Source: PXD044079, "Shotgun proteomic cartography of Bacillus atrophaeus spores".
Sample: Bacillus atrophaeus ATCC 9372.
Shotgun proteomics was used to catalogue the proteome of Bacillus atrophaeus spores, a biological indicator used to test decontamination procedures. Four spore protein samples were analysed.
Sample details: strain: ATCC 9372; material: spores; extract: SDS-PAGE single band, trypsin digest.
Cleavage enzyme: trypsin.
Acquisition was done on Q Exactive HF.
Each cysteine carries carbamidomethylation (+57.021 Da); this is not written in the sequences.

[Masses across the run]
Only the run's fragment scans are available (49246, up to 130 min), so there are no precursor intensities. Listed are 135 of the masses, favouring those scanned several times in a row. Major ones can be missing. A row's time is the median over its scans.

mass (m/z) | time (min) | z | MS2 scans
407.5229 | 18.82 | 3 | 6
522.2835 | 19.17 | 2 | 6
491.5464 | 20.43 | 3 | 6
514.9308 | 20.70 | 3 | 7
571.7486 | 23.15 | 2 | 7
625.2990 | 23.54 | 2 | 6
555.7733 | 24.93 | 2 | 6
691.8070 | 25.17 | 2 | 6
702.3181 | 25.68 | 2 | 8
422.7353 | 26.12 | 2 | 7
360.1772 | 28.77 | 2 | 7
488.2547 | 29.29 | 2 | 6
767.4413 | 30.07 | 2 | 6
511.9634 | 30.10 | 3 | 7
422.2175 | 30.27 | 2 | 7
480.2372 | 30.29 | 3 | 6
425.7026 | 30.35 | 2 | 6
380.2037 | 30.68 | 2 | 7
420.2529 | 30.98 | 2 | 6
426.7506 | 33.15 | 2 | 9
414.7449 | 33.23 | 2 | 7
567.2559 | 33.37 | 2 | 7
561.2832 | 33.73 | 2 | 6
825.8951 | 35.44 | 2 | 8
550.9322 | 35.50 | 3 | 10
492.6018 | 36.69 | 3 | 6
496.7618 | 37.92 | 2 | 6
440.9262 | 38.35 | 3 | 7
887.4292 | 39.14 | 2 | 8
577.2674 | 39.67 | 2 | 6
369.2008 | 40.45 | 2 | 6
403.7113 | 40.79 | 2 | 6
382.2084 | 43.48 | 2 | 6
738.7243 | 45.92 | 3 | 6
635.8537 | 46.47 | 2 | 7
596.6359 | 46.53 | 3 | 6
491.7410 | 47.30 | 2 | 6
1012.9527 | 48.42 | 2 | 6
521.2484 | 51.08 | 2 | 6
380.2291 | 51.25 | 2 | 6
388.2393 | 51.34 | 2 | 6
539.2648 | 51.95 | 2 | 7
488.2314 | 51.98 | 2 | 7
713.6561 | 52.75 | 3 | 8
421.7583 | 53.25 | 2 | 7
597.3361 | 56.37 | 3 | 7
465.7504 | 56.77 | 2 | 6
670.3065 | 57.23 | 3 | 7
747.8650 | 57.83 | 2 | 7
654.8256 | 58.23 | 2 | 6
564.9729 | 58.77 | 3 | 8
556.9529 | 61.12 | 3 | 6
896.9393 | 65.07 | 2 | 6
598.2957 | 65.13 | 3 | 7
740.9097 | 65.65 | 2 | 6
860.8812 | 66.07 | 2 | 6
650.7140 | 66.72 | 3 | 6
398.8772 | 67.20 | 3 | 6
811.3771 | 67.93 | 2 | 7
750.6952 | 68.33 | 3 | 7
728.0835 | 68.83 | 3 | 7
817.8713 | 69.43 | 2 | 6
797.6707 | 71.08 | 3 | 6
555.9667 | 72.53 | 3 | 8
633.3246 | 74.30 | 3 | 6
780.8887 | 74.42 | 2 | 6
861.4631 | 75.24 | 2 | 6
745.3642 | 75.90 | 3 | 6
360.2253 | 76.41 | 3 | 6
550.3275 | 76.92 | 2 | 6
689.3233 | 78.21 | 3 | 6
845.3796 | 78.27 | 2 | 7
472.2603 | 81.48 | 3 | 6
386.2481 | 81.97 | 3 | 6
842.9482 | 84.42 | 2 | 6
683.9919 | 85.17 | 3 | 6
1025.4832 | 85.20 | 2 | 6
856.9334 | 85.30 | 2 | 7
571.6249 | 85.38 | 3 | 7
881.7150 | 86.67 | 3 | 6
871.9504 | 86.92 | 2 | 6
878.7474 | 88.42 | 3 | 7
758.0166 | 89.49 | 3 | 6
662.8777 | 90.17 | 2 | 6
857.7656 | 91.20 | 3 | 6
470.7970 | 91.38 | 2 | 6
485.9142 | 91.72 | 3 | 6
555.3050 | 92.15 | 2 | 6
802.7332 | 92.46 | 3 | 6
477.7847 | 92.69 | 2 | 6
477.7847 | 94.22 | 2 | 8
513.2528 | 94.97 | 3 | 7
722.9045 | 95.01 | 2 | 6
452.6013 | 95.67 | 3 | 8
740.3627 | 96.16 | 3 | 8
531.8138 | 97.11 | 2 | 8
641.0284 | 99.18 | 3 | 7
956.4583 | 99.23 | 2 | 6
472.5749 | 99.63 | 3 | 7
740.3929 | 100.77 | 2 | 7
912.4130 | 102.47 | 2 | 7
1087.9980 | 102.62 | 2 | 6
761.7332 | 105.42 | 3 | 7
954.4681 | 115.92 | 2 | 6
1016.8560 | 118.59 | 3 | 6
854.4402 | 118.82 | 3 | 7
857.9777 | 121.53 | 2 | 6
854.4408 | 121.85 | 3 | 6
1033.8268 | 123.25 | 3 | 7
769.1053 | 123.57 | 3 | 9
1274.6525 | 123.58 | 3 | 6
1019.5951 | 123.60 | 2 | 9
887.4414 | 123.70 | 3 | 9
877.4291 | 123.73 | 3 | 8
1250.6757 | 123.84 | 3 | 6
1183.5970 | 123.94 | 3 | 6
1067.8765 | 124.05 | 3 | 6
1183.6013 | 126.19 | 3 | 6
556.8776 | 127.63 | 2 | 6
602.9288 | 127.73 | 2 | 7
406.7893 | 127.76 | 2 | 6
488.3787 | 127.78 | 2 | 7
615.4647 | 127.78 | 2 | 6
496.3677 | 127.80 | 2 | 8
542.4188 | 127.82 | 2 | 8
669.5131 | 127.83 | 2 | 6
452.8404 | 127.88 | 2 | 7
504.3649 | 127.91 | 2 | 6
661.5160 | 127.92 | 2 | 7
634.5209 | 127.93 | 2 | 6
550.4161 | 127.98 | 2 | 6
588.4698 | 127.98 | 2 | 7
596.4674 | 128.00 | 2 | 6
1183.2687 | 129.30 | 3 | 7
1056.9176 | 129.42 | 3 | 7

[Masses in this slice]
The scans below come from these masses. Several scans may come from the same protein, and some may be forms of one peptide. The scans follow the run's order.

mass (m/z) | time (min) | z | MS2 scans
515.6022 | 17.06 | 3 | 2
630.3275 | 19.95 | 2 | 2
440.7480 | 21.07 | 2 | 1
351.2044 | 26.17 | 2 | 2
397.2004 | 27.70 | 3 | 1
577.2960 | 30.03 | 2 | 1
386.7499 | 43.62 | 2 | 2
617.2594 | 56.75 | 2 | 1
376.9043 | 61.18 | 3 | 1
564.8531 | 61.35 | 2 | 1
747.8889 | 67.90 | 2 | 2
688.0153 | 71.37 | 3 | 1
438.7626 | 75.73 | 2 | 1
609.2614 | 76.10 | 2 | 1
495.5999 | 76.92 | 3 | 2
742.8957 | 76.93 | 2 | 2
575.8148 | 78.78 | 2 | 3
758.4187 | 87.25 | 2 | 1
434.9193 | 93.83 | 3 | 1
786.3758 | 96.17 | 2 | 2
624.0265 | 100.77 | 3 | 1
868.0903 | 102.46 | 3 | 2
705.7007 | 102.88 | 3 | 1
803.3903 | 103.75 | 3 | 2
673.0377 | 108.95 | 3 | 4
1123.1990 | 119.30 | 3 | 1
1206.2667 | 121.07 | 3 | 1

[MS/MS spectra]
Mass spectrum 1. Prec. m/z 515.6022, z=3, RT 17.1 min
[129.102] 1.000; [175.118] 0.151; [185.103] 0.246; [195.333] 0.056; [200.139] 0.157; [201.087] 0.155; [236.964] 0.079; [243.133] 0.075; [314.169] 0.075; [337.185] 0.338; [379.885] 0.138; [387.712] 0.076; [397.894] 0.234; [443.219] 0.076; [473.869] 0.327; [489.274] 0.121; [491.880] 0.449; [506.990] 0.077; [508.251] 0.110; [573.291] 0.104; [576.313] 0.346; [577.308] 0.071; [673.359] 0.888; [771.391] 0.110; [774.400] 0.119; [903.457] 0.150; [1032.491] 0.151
Marked peaks:
- 175.118: y1
- 200.139: b2
- 201.087: internal AE
- 243.133: internal EI
- 314.169: internal AEI
- 337.185: y6²⁺
- 387.712: y7²⁺
- 443.219: y8-H2O²⁺
- 489.274: y4
- 573.291: y10²⁺
- 576.313: y5
- 673.359: y6
- 771.391: b7
- 774.400: y7
- 903.457: y8
- 1032.491: y9
Matches:
#1 AKAEIEETPSGKER | 99%

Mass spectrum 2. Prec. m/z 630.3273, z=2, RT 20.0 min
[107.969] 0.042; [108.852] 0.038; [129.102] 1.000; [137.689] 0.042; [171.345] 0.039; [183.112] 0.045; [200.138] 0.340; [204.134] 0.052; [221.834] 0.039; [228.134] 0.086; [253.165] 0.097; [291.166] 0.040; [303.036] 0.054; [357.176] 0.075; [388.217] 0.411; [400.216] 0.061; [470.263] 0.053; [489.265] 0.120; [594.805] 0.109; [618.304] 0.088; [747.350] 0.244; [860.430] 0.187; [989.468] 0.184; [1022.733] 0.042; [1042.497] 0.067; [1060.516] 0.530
Compared with scan 1, this peptide measures about 285.14 Da lighter. Shared peaks include scan 1's b2. Shifted by that mass: that scan's y4 to 204.134 (y2 here), y5 to 291.166 (y3 here), y6 to 388.217 (y4 here), y7 to 489.265 (y5 here), y8 to 618.304 (y6 here).
Marked peaks:
- 129.102: y1-H2O
- 183.112: b2-NH3
- 200.138: b2
- 204.134: y2
- 253.165: b3-H2O
- 291.166: y3
- 388.217: y4
- 400.216: b4
- 489.265: y5
- 594.805: y11²⁺
- 618.304: y6
- 747.350: y7
- 860.430: y8
- 989.468: y9
- 1042.497: y10-H2O
- 1060.516: y10
Matches:
#1 AKAEIEETPSGK | 99%

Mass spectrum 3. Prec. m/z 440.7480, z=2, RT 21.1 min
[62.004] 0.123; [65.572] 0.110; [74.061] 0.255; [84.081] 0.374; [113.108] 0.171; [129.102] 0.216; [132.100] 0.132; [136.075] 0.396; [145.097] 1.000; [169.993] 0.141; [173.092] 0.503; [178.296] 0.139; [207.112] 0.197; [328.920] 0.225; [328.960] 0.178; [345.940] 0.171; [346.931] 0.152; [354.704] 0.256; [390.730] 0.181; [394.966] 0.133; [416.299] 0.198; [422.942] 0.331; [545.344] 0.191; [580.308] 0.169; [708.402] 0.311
Marked peaks:
- 74.061: a1
- 84.081: imm K-NH3
- 129.102: y1-H2O
- 136.075: imm Y
- 145.097: a2
- 173.092: b2
- 354.704: y5²⁺
- 416.299: y3
- 545.344: y4
- 708.402: y5
Matches:
#1 TAYELRK | 95%

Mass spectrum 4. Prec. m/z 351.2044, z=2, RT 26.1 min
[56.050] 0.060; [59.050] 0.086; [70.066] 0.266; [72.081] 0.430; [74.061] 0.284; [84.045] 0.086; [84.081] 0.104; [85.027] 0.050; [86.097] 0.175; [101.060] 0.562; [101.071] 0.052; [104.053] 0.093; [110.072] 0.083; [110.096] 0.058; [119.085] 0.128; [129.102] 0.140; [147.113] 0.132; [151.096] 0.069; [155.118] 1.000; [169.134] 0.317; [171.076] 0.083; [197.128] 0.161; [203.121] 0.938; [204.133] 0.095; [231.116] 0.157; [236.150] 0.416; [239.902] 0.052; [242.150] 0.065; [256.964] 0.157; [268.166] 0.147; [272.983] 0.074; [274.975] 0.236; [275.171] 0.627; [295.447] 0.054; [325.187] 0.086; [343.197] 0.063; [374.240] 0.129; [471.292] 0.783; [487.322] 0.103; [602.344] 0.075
Marked peaks:
- 70.066: imm P
- 72.081: imm V
- 84.081: imm K-NH3
- 104.053: imm M
- 129.102: y1-H2O
- 147.113: y1
- 169.134: internal PV-CO
- 197.128: internal PV
- 203.121: a2
- 204.133: y2
- 231.116: b2
- 236.150: y5²⁺
- 268.166: internal PVA
- 275.171: y3
- 325.187: internal PVAG
- 374.240: y4
- 471.292: y5
Matches:
#1 VMPVAGK | 99%

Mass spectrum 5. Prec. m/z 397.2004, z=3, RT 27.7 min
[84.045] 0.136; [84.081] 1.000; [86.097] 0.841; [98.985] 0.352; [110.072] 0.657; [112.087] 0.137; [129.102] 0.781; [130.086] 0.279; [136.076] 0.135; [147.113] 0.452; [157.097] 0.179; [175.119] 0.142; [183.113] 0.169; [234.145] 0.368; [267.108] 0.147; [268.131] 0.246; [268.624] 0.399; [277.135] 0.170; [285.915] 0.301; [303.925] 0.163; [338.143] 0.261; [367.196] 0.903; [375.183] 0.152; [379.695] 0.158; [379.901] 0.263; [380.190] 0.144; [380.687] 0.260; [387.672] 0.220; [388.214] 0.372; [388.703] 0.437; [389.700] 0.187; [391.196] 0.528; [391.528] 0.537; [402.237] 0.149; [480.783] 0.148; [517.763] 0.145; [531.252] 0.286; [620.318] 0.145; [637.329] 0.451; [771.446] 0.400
Marked peaks: no assignments
Matches: no reliable match

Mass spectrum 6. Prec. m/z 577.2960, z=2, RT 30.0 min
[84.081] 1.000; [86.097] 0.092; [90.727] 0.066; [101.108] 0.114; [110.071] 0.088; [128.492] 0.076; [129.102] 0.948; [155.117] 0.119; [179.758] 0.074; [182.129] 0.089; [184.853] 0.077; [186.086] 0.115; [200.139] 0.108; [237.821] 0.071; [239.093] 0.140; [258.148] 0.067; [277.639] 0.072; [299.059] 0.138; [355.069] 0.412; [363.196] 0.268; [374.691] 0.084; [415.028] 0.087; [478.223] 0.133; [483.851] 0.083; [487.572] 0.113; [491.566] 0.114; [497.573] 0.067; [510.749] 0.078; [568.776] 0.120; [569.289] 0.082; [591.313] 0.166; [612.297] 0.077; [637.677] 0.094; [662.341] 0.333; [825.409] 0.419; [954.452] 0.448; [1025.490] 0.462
Marked peaks:
- 84.081: imm K-NH3
- 86.097: imm L/I
- 101.108: a1
- 182.129: b2-H2O
- 200.139: b2
- 363.196: y3
- 478.223: y4
- 568.776: precursor-NH3²⁺
- 591.313: y5
- 662.341: y6
- 825.409: y7
- 954.452: y8
- 1025.490: y9
Matches:
#1 KAEYAIDTSR | 99%

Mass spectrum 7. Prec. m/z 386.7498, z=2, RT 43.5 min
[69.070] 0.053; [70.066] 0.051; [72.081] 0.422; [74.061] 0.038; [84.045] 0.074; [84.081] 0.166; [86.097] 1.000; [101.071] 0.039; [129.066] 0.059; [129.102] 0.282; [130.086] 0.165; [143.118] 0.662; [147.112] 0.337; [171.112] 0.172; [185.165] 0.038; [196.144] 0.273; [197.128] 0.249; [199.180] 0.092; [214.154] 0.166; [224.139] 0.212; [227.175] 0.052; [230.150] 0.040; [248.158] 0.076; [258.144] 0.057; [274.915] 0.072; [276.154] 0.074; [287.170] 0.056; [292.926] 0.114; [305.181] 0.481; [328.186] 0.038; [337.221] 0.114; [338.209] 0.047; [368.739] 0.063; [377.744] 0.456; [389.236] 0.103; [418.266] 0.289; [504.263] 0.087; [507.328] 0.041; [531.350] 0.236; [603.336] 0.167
Marked peaks:
- 74.061: imm T
- 84.045: imm Q-NH3
- 84.081: imm K-NH3
- 86.097: imm L/I
- 101.071: a1
- 129.102: y1-H2O
- 130.086: y1-NH3
- 143.118: internal IG-CO
- 147.112: y1
- 171.112: internal IG
- 199.180: internal II-CO
- 214.154: a2
- 224.139: b2-H2O
- 227.175: internal II
- 230.150: y2-H2O
- 248.158: y2
- 287.170: y3-H2O
- 305.181: y3
- 337.221: b3-H2O
- 338.209: b3-NH3
- 377.744: precursor-H2O²⁺
- 418.266: y4
- 507.328: b5-H2O
- 531.350: y5
Matches:
#1 QIIIGTK | 99%

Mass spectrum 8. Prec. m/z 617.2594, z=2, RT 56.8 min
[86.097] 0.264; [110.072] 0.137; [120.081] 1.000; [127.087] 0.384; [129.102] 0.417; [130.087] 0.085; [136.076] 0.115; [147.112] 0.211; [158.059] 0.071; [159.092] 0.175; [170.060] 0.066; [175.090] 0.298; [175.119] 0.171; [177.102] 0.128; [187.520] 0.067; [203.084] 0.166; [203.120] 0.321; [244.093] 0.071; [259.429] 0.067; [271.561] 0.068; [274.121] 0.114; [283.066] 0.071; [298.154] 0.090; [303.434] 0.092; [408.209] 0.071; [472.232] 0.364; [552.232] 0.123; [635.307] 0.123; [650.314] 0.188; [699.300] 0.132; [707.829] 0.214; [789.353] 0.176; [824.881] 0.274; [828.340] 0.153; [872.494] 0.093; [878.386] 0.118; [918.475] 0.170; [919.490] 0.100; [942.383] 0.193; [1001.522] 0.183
Marked peaks:
- 120.081: imm F
- 129.102: y1-H2O
- 130.087: y1-NH3
- 147.112: y1
- 274.121: b3-H2O
- 552.232: y4
- 699.300: y5
- 828.340: y6
- 878.386: y7-CH4SO
- 942.383: y7
Matches:
#1 SGFNEFM[+15.9949]EEK | 99%

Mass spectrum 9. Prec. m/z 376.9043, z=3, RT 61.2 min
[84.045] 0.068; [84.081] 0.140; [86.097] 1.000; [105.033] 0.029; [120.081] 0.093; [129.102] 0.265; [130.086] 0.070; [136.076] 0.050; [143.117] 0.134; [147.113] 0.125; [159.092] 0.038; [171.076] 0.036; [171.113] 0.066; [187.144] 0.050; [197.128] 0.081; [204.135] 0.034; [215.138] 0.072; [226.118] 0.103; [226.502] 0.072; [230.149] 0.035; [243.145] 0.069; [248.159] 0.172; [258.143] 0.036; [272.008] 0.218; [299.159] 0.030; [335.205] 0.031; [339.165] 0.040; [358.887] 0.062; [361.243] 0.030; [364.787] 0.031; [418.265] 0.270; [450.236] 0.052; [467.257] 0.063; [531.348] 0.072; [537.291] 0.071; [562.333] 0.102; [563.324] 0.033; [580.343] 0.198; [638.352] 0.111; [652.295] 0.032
Marked peaks:
- 84.045: imm E-H2O
- 84.081: imm K-NH3
- 86.097: imm L/I
- 129.102: y1-H2O
- 130.086: y1-NH3
- 143.117: internal IG-CO
- 147.113: y1
- 171.113: internal IG
- 215.138: a2
- 230.149: y2-H2O
- 243.145: internal NK
- 248.159: y2
- 339.165: b3-H2O
- 361.243: y3
- 418.265: y4
- 467.257: b4-H2O
- 531.348: y5
- 580.343: b5-H2O
Matches:
#1 EINKLIGLTK | 99%

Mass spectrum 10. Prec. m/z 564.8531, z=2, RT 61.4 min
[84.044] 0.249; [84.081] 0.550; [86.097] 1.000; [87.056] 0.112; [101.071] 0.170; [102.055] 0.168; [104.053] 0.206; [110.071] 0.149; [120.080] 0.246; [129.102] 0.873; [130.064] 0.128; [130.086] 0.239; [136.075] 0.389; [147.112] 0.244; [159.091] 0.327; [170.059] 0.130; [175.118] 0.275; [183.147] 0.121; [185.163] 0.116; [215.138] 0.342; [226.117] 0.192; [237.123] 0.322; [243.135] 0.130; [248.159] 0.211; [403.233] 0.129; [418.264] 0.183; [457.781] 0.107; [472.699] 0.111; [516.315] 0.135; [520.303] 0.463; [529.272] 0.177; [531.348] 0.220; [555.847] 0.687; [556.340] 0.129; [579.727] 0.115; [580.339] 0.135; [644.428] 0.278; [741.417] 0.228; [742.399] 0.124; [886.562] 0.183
The same neutral mass as scan 9, in a different charge state and at about the same time. The peaks in common include scan 9's y1, y2, y4 and y5.
Marked peaks:
- 84.044: imm E-H2O
- 84.081: imm K-NH3
- 86.097: imm L/I
- 87.056: imm N
- 102.055: a1
- 129.102: y1-H2O
- 130.086: y1-NH3
- 147.112: y1
- 215.138: a2
- 243.135: b2
- 248.159: y2
- 418.264: y4
- 531.348: y5
- 555.847: precursor-H2O²⁺
- 556.340: precursor-NH3²⁺
- 580.339: b5-H2O
- 644.428: y6
- 886.562: y8
Matches:
#1 EINKLIGLTK | 99%

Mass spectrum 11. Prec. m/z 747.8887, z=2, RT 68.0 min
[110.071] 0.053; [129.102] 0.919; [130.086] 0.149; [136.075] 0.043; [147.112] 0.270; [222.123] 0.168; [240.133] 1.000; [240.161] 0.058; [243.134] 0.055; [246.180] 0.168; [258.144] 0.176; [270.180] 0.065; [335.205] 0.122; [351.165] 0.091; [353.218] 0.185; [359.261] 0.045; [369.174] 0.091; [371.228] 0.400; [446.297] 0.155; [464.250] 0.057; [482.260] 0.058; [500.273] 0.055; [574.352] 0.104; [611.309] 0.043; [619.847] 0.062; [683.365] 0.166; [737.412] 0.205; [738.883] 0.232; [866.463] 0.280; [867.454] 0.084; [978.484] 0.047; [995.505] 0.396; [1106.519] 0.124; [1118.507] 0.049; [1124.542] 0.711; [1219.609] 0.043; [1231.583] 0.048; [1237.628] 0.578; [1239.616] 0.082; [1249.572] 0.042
Marked peaks:
- 129.102: y1-H2O
- 130.086: y1-NH3
- 136.075: imm Y
- 147.112: y1
- 240.133: b2-H2O
- 243.134: internal IE
- 246.180: y2
- 258.144: b2
- 353.218: b3-H2O
- 359.261: y3
- 371.228: b3
- 446.297: y4
- 482.260: b4-H2O
- 500.273: b4
- 574.352: y5
- 611.309: b5-H2O
- 683.365: y11²⁺
- 737.412: y6
- 738.883: precursor-H2O²⁺
- 866.463: y7
- 978.484: y8-NH3
- 995.505: y8
- 1118.507: b9-H2O
- 1124.542: y9
- 1219.609: y10-H2O
- 1231.583: b10-H2O
- 1237.628: y10
Matches:
#1 EKIEEEYQSLVK | 99%

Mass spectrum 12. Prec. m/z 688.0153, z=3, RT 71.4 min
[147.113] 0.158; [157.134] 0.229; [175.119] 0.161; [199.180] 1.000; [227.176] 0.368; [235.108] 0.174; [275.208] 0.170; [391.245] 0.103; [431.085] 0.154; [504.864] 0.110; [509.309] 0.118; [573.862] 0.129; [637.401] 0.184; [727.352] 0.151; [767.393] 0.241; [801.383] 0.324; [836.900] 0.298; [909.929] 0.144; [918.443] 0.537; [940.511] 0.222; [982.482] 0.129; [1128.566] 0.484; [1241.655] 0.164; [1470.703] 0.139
Marked peaks:
- 147.113: y1
- 199.180: a2
- 227.176: b2
- 235.108: internal YA
- 275.208: y2
- 509.309: y4
- 637.401: y5
- 727.352: y13-NH3²⁺
- 801.383: y14²⁺
- 836.900: y15²⁺
- 909.929: y16-NH3²⁺
- 918.443: y16²⁺
- 940.511: y8
- 1128.566: y10
- 1241.655: y11
- 1470.703: y13
Matches:
#1 ILYAMNDLGMTSDKAYKK | 99%

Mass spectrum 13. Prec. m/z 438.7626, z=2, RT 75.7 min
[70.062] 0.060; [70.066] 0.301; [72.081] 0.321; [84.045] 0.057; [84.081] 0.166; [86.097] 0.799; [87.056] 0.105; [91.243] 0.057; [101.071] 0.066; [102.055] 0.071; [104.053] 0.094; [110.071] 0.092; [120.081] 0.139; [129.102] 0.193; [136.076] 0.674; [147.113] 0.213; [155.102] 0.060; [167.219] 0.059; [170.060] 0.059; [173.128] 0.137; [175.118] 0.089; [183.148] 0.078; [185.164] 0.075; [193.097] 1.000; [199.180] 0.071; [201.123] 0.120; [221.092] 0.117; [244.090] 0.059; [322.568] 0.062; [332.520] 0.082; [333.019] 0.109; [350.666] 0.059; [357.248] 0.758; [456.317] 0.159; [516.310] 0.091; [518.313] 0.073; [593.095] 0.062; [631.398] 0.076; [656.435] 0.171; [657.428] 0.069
Marked peaks:
- 70.066: imm P
- 72.081: imm V
- 84.081: imm K-NH3
- 86.097: imm L/I
- 129.102: y1-H2O
- 136.076: imm Y
- 147.113: y1
- 173.128: internal SL-CO
- 193.097: a2
- 201.123: internal SL
- 221.092: b2
- 357.248: y3
- 456.317: y4
- 656.435: y6
Matches:
#1 GYSLVPLK | 95%

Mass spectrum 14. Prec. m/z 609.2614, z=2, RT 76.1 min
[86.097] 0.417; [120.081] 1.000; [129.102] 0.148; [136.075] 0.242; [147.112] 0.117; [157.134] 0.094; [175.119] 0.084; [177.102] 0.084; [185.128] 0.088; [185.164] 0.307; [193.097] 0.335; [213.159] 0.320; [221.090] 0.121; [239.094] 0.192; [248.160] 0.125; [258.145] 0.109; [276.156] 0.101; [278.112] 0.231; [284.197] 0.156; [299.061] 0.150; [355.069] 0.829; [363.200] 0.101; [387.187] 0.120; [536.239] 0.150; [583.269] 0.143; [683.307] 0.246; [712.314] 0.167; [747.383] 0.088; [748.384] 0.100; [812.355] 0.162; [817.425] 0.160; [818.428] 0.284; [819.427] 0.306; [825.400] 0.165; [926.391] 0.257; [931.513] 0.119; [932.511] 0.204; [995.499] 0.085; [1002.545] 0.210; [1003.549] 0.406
Against scan 8, the neutral mass is about 16.00 Da lighter. Shared peaks include scan 8's y1. Shifted by that mass: scan 8's y4 to 536.239, y5 to 683.307, y6 to 812.355, y7 to 926.391.
Marked peaks:
- 120.081: imm F
- 129.102: y1-H2O
- 147.112: y1
- 258.145: y2-H2O
- 276.156: y2
- 387.187: y3-H2O
- 536.239: y4
- 683.307: y5
- 812.355: y6
- 926.391: y7
Matches:
#1 SGFNEFMEEK | 99%

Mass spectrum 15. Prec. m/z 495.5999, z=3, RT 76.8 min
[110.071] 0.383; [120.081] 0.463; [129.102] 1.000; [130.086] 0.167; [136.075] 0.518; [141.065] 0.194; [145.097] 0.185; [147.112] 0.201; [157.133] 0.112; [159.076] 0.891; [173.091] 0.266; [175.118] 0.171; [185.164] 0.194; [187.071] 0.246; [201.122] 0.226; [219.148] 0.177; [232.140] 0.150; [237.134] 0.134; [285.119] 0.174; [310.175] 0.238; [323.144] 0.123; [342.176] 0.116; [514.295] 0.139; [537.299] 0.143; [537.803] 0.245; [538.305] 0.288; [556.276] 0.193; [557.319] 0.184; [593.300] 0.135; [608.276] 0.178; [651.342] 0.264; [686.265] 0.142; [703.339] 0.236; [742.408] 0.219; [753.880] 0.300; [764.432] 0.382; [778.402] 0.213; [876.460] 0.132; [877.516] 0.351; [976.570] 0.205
Marked peaks:
- 110.071: imm H
- 129.102: y1-H2O
- 130.086: y1-NH3
- 136.075: imm Y
- 147.112: y1
- 159.076: a2
- 187.071: b2
- 237.134: internal HV
- 310.175: y2
- 323.144: internal NAH
- 342.176: internal LNN
- 537.299: y4
- 557.319: y9²⁺
- 608.276: b6
- 651.342: y5
- 703.339: b7-H2O
- 764.432: y6
- 877.516: y7
- 976.570: y8
Matches:
#1 DANAHVILNNLYK | 99%

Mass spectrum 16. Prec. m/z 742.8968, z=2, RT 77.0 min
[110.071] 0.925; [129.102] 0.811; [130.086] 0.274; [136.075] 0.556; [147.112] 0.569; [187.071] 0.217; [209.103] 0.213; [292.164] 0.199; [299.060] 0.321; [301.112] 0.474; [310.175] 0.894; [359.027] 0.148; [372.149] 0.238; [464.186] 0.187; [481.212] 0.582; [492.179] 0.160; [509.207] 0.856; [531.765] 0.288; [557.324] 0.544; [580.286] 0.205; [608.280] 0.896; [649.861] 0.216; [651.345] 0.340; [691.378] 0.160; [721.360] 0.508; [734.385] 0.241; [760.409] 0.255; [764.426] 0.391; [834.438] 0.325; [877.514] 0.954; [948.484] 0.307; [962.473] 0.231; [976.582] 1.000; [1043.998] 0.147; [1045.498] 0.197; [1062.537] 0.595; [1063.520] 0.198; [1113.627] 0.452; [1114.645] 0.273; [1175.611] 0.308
The same neutral mass as scan 15, in a different charge state and at about the same time. Shared peaks include scan 15's b6, y1, y2, y5, y6, y7, y8 and y9²⁺.
Marked peaks:
- 110.071: imm H
- 129.102: y1-H2O
- 130.086: y1-NH3
- 136.075: imm Y
- 147.112: y1
- 187.071: b2
- 209.103: internal AH
- 292.164: y2-H2O
- 301.112: b3
- 310.175: y2
- 372.149: b4
- 481.212: a5
- 492.179: b5-NH3
- 509.207: b5
- 531.765: b10²⁺
- 557.324: y9²⁺
- 608.280: b6
- 649.861: y11²⁺
- 651.345: y5
- 721.360: b7
- 734.385: precursor-NH3²⁺
- 764.426: y6
- 834.438: b8
- 877.514: y7
- 948.484: b9
- 976.582: y8
- 1045.498: b10-NH3
- 1062.537: b10
- 1113.627: y9
- 1175.611: b11
Matches:
#1 DANAHVILNNLYK | 99%

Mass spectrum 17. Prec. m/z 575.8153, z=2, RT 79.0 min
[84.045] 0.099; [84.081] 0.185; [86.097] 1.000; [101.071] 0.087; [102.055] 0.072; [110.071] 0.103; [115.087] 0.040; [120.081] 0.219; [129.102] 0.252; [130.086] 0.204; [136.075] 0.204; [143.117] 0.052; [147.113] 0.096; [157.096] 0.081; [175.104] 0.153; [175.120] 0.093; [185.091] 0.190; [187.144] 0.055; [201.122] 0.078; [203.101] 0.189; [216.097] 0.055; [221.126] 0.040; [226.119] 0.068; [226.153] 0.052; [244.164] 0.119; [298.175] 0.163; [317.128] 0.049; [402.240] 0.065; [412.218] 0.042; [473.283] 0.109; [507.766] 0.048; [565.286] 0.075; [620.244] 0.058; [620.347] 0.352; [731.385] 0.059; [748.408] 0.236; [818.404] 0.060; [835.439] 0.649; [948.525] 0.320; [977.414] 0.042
Marked peaks:
- 84.045: imm Q-NH3
- 86.097: imm L/I
- 101.071: imm Q
- 120.081: imm F
- 175.120: y1
- 185.091: b2-H2O
- 201.122: internal LS
- 203.101: b2
- 216.097: internal SQ
- 298.175: b3-H2O
- 402.240: y3
- 473.283: y4
- 620.347: y5
- 731.385: b7-H2O
- 748.408: y6
- 818.404: y7-NH3
- 835.439: y7
- 948.525: y8
Matches:
#1 TTLSQFANIR | 99%

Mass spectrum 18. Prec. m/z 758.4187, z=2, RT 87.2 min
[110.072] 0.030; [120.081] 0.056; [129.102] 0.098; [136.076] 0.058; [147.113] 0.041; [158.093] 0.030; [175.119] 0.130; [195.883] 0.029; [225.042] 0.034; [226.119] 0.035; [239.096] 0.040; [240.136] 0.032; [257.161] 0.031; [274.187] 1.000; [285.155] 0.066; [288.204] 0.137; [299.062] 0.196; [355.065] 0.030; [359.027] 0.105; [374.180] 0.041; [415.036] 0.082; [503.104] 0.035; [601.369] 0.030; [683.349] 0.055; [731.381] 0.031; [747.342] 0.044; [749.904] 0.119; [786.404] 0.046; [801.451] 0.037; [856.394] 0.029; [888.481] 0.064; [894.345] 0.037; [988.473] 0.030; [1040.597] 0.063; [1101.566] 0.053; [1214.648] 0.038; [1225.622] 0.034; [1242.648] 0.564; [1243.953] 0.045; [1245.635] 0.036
Marked peaks:
- 120.081: imm F
- 158.093: y1-NH3
- 175.119: y1
- 257.161: a3
- 274.187: y2
- 285.155: b3
- 749.904: precursor-NH3²⁺
- 1040.597: b9
- 1101.566: y9-NH3
- 1214.648: y10-NH3
- 1225.622: b11-NH3
- 1242.648: b11
Matches:
#1 NGLLIRFPESDVR | 90%

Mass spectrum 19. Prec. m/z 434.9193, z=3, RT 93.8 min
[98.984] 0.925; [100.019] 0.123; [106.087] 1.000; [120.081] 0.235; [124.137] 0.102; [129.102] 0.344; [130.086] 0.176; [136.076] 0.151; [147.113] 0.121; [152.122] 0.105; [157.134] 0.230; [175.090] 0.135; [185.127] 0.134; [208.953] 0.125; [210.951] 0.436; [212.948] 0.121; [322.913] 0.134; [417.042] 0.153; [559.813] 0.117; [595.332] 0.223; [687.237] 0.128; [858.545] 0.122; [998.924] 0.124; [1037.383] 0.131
Marked peaks:
- 129.102: y1-H2O
- 130.086: y1-NH3
- 147.113: y1
- 157.134: a2
- 185.127: b2
- 559.813: y9²⁺
- 595.332: y10²⁺
- 858.545: y7
Matches:
#1 IAMEILRDITK | 90%

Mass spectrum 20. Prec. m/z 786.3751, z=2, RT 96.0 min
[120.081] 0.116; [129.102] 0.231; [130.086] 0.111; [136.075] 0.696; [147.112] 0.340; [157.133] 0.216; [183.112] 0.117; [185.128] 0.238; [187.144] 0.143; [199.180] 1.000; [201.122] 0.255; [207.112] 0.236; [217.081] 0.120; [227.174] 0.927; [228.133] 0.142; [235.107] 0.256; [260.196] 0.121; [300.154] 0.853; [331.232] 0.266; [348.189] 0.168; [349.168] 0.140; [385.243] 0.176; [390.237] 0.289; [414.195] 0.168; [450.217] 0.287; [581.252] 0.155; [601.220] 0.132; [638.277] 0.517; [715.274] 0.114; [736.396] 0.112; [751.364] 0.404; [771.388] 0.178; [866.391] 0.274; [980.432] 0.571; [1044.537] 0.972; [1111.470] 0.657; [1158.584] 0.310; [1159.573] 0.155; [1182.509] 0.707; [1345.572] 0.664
Against scan 12, this peptide measures about 490.29 Da lighter. Shared peaks include scan 12's b2 and y1. Shifted by that mass: scan 12's y8 to 450.217 (y4 here), y10 to 638.277 (y6 here), y11 to 751.364 (y7 here), y13 to 980.432 (y9 here).
Marked peaks:
- 129.102: y1-H2O
- 130.086: y1-NH3
- 136.075: imm Y
- 147.112: y1
- 199.180: a2
- 207.112: internal YA-CO
- 227.174: b2
- 235.107: internal YA
- 348.189: internal LYA
- 349.168: y3
- 390.237: b3
- 450.217: y4
- 581.252: y5
- 638.277: y6
- 751.364: y7
- 866.391: y8
- 980.432: y9
- 1111.470: y10
- 1182.509: y11
- 1345.572: y12
Matches:
#1 ILYAMNDLGMTSDK | 99%
Probably co-isolated: IADINPDCEVIALK [z=2] - b2 185.128, y2 260.196, b3 300.154, y3 331.232, y9 1044.537, y10 1158.584

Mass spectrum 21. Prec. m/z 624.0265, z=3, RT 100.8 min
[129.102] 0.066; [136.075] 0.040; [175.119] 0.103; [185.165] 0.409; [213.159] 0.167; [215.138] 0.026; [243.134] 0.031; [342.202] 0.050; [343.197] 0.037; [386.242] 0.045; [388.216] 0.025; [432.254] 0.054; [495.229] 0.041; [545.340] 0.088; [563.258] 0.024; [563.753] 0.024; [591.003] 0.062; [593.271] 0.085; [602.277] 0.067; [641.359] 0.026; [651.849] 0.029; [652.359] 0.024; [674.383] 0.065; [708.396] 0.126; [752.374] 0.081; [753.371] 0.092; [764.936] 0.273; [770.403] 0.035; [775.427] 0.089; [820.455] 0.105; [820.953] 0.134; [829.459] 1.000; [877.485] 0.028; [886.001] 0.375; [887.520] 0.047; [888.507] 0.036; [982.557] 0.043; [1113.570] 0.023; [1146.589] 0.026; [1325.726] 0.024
Marked peaks:
- 175.119: y1
- 185.165: a2
- 213.159: b2
- 215.138: internal LT
- 243.134: internal LE
- 342.202: b3
- 388.216: y6²⁺
- 432.254: y3
- 545.340: y4
- 591.003: y14³⁺
- 651.849: y10²⁺
- 674.383: y5
- 708.396: y11²⁺
- 764.936: y12²⁺
- 775.427: y6
- 820.455: y13-H2O²⁺
- 820.953: y13-NH3²⁺
- 829.459: y13²⁺
- 877.485: y14-NH3²⁺
- 886.001: y14²⁺
- 888.507: y7
- 982.557: b8
- 1146.589: y9
- 1325.726: b11
Matches:
#1 VLEIIREELTEIKER | 99%

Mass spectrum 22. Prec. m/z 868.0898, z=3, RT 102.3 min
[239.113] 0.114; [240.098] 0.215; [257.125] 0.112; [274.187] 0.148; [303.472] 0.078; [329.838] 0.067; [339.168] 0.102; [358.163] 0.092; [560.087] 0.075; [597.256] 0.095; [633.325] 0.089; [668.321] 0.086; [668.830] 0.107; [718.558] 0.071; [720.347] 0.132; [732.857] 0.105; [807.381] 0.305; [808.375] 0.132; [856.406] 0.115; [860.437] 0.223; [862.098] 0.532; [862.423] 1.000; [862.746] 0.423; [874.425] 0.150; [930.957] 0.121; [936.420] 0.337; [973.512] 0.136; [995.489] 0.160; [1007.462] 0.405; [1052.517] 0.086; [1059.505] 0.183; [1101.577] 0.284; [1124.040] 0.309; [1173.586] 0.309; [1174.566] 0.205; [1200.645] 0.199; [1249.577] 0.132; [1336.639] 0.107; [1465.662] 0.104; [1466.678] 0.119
Marked peaks:
- 239.113: b2-H2O
- 240.098: b2-NH3
- 257.125: b2
- 274.187: y2
- 339.168: b3-NH3
- 358.163: internal VEE
- 597.256: b5-NH3
- 633.325: y5
- 668.830: b11-NH3²⁺
- 720.347: y6
- 732.857: b12-H2O²⁺
- 807.381: y7
- 862.098: precursor-H2O³⁺
- 862.423: precursor-NH3³⁺
- 874.425: y15²⁺
- 930.957: y16²⁺
- 936.420: y8
- 1007.462: y9
- 1059.505: y18²⁺
- 1124.040: y19²⁺
- 1173.586: y20²⁺
- 1249.577: y11
- 1336.639: b11-NH3
Matches:
#1 QQVEEQINRLDELAESSTEEVR | 99%

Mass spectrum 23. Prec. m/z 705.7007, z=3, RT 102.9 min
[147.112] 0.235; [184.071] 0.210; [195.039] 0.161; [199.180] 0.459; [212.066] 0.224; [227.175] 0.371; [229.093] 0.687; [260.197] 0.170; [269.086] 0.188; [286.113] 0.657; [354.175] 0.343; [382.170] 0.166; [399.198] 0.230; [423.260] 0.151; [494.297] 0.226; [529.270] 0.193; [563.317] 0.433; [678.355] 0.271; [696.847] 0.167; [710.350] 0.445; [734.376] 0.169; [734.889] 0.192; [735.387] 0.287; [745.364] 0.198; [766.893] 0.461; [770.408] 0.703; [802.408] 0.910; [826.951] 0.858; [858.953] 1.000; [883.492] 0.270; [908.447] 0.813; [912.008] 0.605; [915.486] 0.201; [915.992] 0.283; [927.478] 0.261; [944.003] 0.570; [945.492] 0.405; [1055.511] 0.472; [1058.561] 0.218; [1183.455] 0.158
Marked peaks:
- 212.066: b2-NH3
- 229.093: b2
- 269.086: b3-NH3
- 286.113: b3
- 382.170: b4-NH3
- 399.198: b4
- 710.350: y12²⁺
- 734.376: y6
- 734.889: y13-CH4SO²⁺
- 735.387: y13-CH4SO²⁺ 13C
- 766.893: y13²⁺
- 770.408: y14-CH4SO²⁺
- 802.408: y14²⁺
- 826.951: y15-CH4SO²⁺
- 858.953: y15²⁺
- 883.492: y16-CH4SO²⁺
- 912.008: y17-CH4SO²⁺
- 915.486: y16²⁺
- 915.992: y16²⁺ 13C
- 944.003: y17²⁺
Matches:
#1 NNGLIALGLREDDELM[+15.9949]AVR | 90%

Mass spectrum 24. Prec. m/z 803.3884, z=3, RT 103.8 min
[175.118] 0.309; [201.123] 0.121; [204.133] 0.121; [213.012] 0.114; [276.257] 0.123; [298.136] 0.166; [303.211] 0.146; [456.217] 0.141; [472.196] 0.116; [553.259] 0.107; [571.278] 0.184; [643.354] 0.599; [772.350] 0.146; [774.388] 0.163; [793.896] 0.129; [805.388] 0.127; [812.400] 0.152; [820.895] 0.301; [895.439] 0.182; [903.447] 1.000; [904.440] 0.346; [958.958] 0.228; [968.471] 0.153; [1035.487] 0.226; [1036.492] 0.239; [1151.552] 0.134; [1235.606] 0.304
Marked peaks:
- 175.118: y1
- 201.123: internal SL
- 303.211: y2
- 456.217: b4-H2O
- 643.354: y5
- 774.388: y6
- 903.447: y16²⁺
- 904.440: y7-NH3
- 958.958: y17-H2O²⁺
- 1035.487: y8
- 1036.492: y8 13C
- 1235.606: y10
Matches:
#1 VSWTEPTGTDVSLNFMPNEKR | 90%

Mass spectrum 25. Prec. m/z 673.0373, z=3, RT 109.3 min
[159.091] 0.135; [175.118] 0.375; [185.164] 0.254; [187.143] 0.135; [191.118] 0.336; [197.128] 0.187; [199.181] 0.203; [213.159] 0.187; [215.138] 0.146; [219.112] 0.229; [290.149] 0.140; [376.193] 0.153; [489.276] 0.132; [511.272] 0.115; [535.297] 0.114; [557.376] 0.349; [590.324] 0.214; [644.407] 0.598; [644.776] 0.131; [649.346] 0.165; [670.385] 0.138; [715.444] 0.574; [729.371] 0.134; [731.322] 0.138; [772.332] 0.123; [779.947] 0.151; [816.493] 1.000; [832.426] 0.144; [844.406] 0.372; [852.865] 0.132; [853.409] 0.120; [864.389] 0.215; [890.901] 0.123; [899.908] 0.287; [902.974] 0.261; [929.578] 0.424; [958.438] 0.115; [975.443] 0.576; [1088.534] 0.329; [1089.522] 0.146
Marked peaks:
- 175.118: y1
- 185.164: internal VL-CO
- 187.143: internal IT-CO
- 197.128: internal IT-H2O
- 213.159: internal VL
- 215.138: internal IT
- 557.376: y5
- 644.407: y6
- 715.444: y7
- 731.322: b7
- 816.493: y8
- 844.406: b8
- 929.578: y9
- 975.443: b9
- 1088.534: b10
Matches:
#1 ATKGEEDLMIITASGVLIR | 99%

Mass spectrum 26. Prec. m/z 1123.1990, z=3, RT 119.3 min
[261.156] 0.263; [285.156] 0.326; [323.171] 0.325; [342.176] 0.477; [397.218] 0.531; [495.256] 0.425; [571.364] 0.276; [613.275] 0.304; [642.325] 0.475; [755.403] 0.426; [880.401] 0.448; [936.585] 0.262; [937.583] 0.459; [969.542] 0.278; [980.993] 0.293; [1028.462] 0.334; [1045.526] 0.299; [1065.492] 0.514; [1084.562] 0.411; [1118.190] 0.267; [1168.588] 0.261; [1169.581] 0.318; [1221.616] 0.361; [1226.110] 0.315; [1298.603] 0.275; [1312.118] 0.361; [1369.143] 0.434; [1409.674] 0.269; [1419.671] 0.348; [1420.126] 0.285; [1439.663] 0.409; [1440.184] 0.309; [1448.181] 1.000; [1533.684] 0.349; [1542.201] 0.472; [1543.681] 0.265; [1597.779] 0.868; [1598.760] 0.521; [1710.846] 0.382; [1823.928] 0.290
Marked peaks:
- 261.156: y2
- 285.156: b3
- 342.176: b4
- 495.256: y4
- 613.275: b7-H2O
- 642.325: y5
- 755.403: y6
- 969.542: y8
- 980.993: y17²⁺
- 1045.526: y18²⁺
- 1065.492: b21-NH3²⁺
- 1084.562: y9
- 1168.588: y20²⁺
- 1221.616: y10
- 1226.110: y21²⁺
- 1298.603: b25-NH3²⁺
- 1312.118: y23²⁺
- 1369.143: y24²⁺
- 1409.674: y12
- 1419.671: y25²⁺
- 1439.663: y26-NH3²⁺
- 1448.181: y26²⁺
- 1533.684: y28-NH3²⁺
- 1542.201: y28²⁺
- 1597.779: y14
- 1710.846: y15
- 1823.928: y16
Matches:
#1 GVQGMGTNGDDFVEHLISTSTHDTILFFSNK | 99%

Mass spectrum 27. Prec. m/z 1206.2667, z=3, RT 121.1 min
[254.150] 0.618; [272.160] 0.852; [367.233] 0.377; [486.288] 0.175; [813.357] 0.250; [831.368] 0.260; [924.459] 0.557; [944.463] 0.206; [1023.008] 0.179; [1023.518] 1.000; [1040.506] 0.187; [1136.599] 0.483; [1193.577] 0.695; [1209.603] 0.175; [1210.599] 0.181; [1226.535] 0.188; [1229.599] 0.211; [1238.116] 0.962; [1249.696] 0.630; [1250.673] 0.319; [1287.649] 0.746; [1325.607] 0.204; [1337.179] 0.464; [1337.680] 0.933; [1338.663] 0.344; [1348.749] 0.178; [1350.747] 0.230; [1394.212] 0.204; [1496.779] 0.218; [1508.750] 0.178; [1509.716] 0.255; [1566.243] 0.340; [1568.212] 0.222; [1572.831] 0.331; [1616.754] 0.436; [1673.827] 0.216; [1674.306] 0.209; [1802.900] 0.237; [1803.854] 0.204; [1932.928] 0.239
Marked peaks:
- 254.150: b3-H2O
- 272.160: b3
- 367.233: b4-H2O
- 486.288: b5
- 813.357: b8-H2O
- 831.368: b8
- 924.459: y8
- 944.463: b9
- 1023.008: y18²⁺
- 1023.518: y9
- 1136.599: y10
- 1209.603: y21²⁺
- 1229.599: y22-NH3²⁺
- 1238.116: y22²⁺
- 1249.696: y11
- 1287.649: y23²⁺
- 1337.179: y24²⁺
- 1337.680: y24²⁺ 13C
- 1348.749: y12
- 1508.750: y27²⁺
- 1566.243: y28²⁺
- 1572.831: y14
- 1802.900: y16
Matches:
#1 GITLTDDDIVVGMEILEDDSHVLIVTENGYGKR | 90%

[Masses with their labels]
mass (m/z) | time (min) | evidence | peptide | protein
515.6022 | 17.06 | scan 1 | AKAEIEETPSGKER | gyrA
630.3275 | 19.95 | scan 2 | AKAEIEETPSGK | gyrA
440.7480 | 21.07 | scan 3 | TAYELRK | gyrA
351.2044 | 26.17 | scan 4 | VMPVAGK | Permease IIC component (A0ABN3ZFH6)
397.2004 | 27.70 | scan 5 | unlabelled | -
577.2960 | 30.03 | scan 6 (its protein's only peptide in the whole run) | KAEYAIDTSR | DNA-3-methyladenine glycosylase II (A0ABM5LU09) (rests on one peptide)
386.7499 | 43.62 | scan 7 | QIIIGTK | gyrA
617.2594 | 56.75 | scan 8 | SGFNEFM[+15.9949]EEK | Permease IIC component (A0ABN3ZFH6)
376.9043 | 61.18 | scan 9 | EINKLIGLTK | smpB
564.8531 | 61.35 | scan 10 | EINKLIGLTK | smpB
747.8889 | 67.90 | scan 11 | EKIEEEYQSLVK | gyrA
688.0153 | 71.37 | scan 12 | ILYAMNDLGMTSDKAYKK | gyrA
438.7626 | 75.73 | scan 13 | GYSLVPLK | smpB
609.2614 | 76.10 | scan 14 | SGFNEFMEEK | Permease IIC component (A0ABN3ZFH6)
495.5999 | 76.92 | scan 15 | DANAHVILNNLYK | gyrA
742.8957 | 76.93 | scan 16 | DANAHVILNNLYK | gyrA
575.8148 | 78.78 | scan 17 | TTLSQFANIR | gyrA
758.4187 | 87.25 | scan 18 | NGLLIRFPESDVR | gyrA
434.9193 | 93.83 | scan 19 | IAMEILRDITK | gyrA
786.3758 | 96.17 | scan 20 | ILYAMNDLGMTSDK | gyrA
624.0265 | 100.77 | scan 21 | VLEIIREELTEIKER | gyrA
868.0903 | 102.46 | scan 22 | QQVEEQINRLDELAESSTEEVR | Aminopyrimidine aminohydrolase (A0ABM5LUY6)
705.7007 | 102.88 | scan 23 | NNGLIALGLREDDELM[+15.9949]AVR | gyrA
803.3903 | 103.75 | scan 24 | VSWTEPTGTDVSLNFMPNEKR | PadC (A0ABN3ZHA9)
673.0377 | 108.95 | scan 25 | ATKGEEDLMIITASGVLIR | gyrA
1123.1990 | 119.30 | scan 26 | GVQGMGTNGDDFVEHLISTSTHDTILFFSNK | gyrA
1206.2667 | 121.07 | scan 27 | GITLTDDDIVVGMEILEDDSHVLIVTENGYGKR | gyrA

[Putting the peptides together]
- Scans 1, 2, 3, 7, 11, 12, 15, 16, 17, 18, 19, 20, 21, 23, 25, 26 and 27: 16 peptides of DNA gyrase subunit A (gyrA, A0ABM5M3A3). These scans cover residues 49-66, 131-141, 245-258, 310-322, 366-372, 438-449, 464-478, 533-563, 625-653, 660-679, 690-722 and 755-773 of its 821 residues.
- Scans 4, 8 and 14: 2 peptides of Permease IIC component (BATR1942_17130, A0ABN3ZFH6). These scans cover residues 2-18 of its 450 residues.
- Scans 9, 10 and 13: 2 peptides of SsrA-binding protein (smpB, A0ABM5M134). These scans cover residues 90-99 and 102-109 of its 156 residues.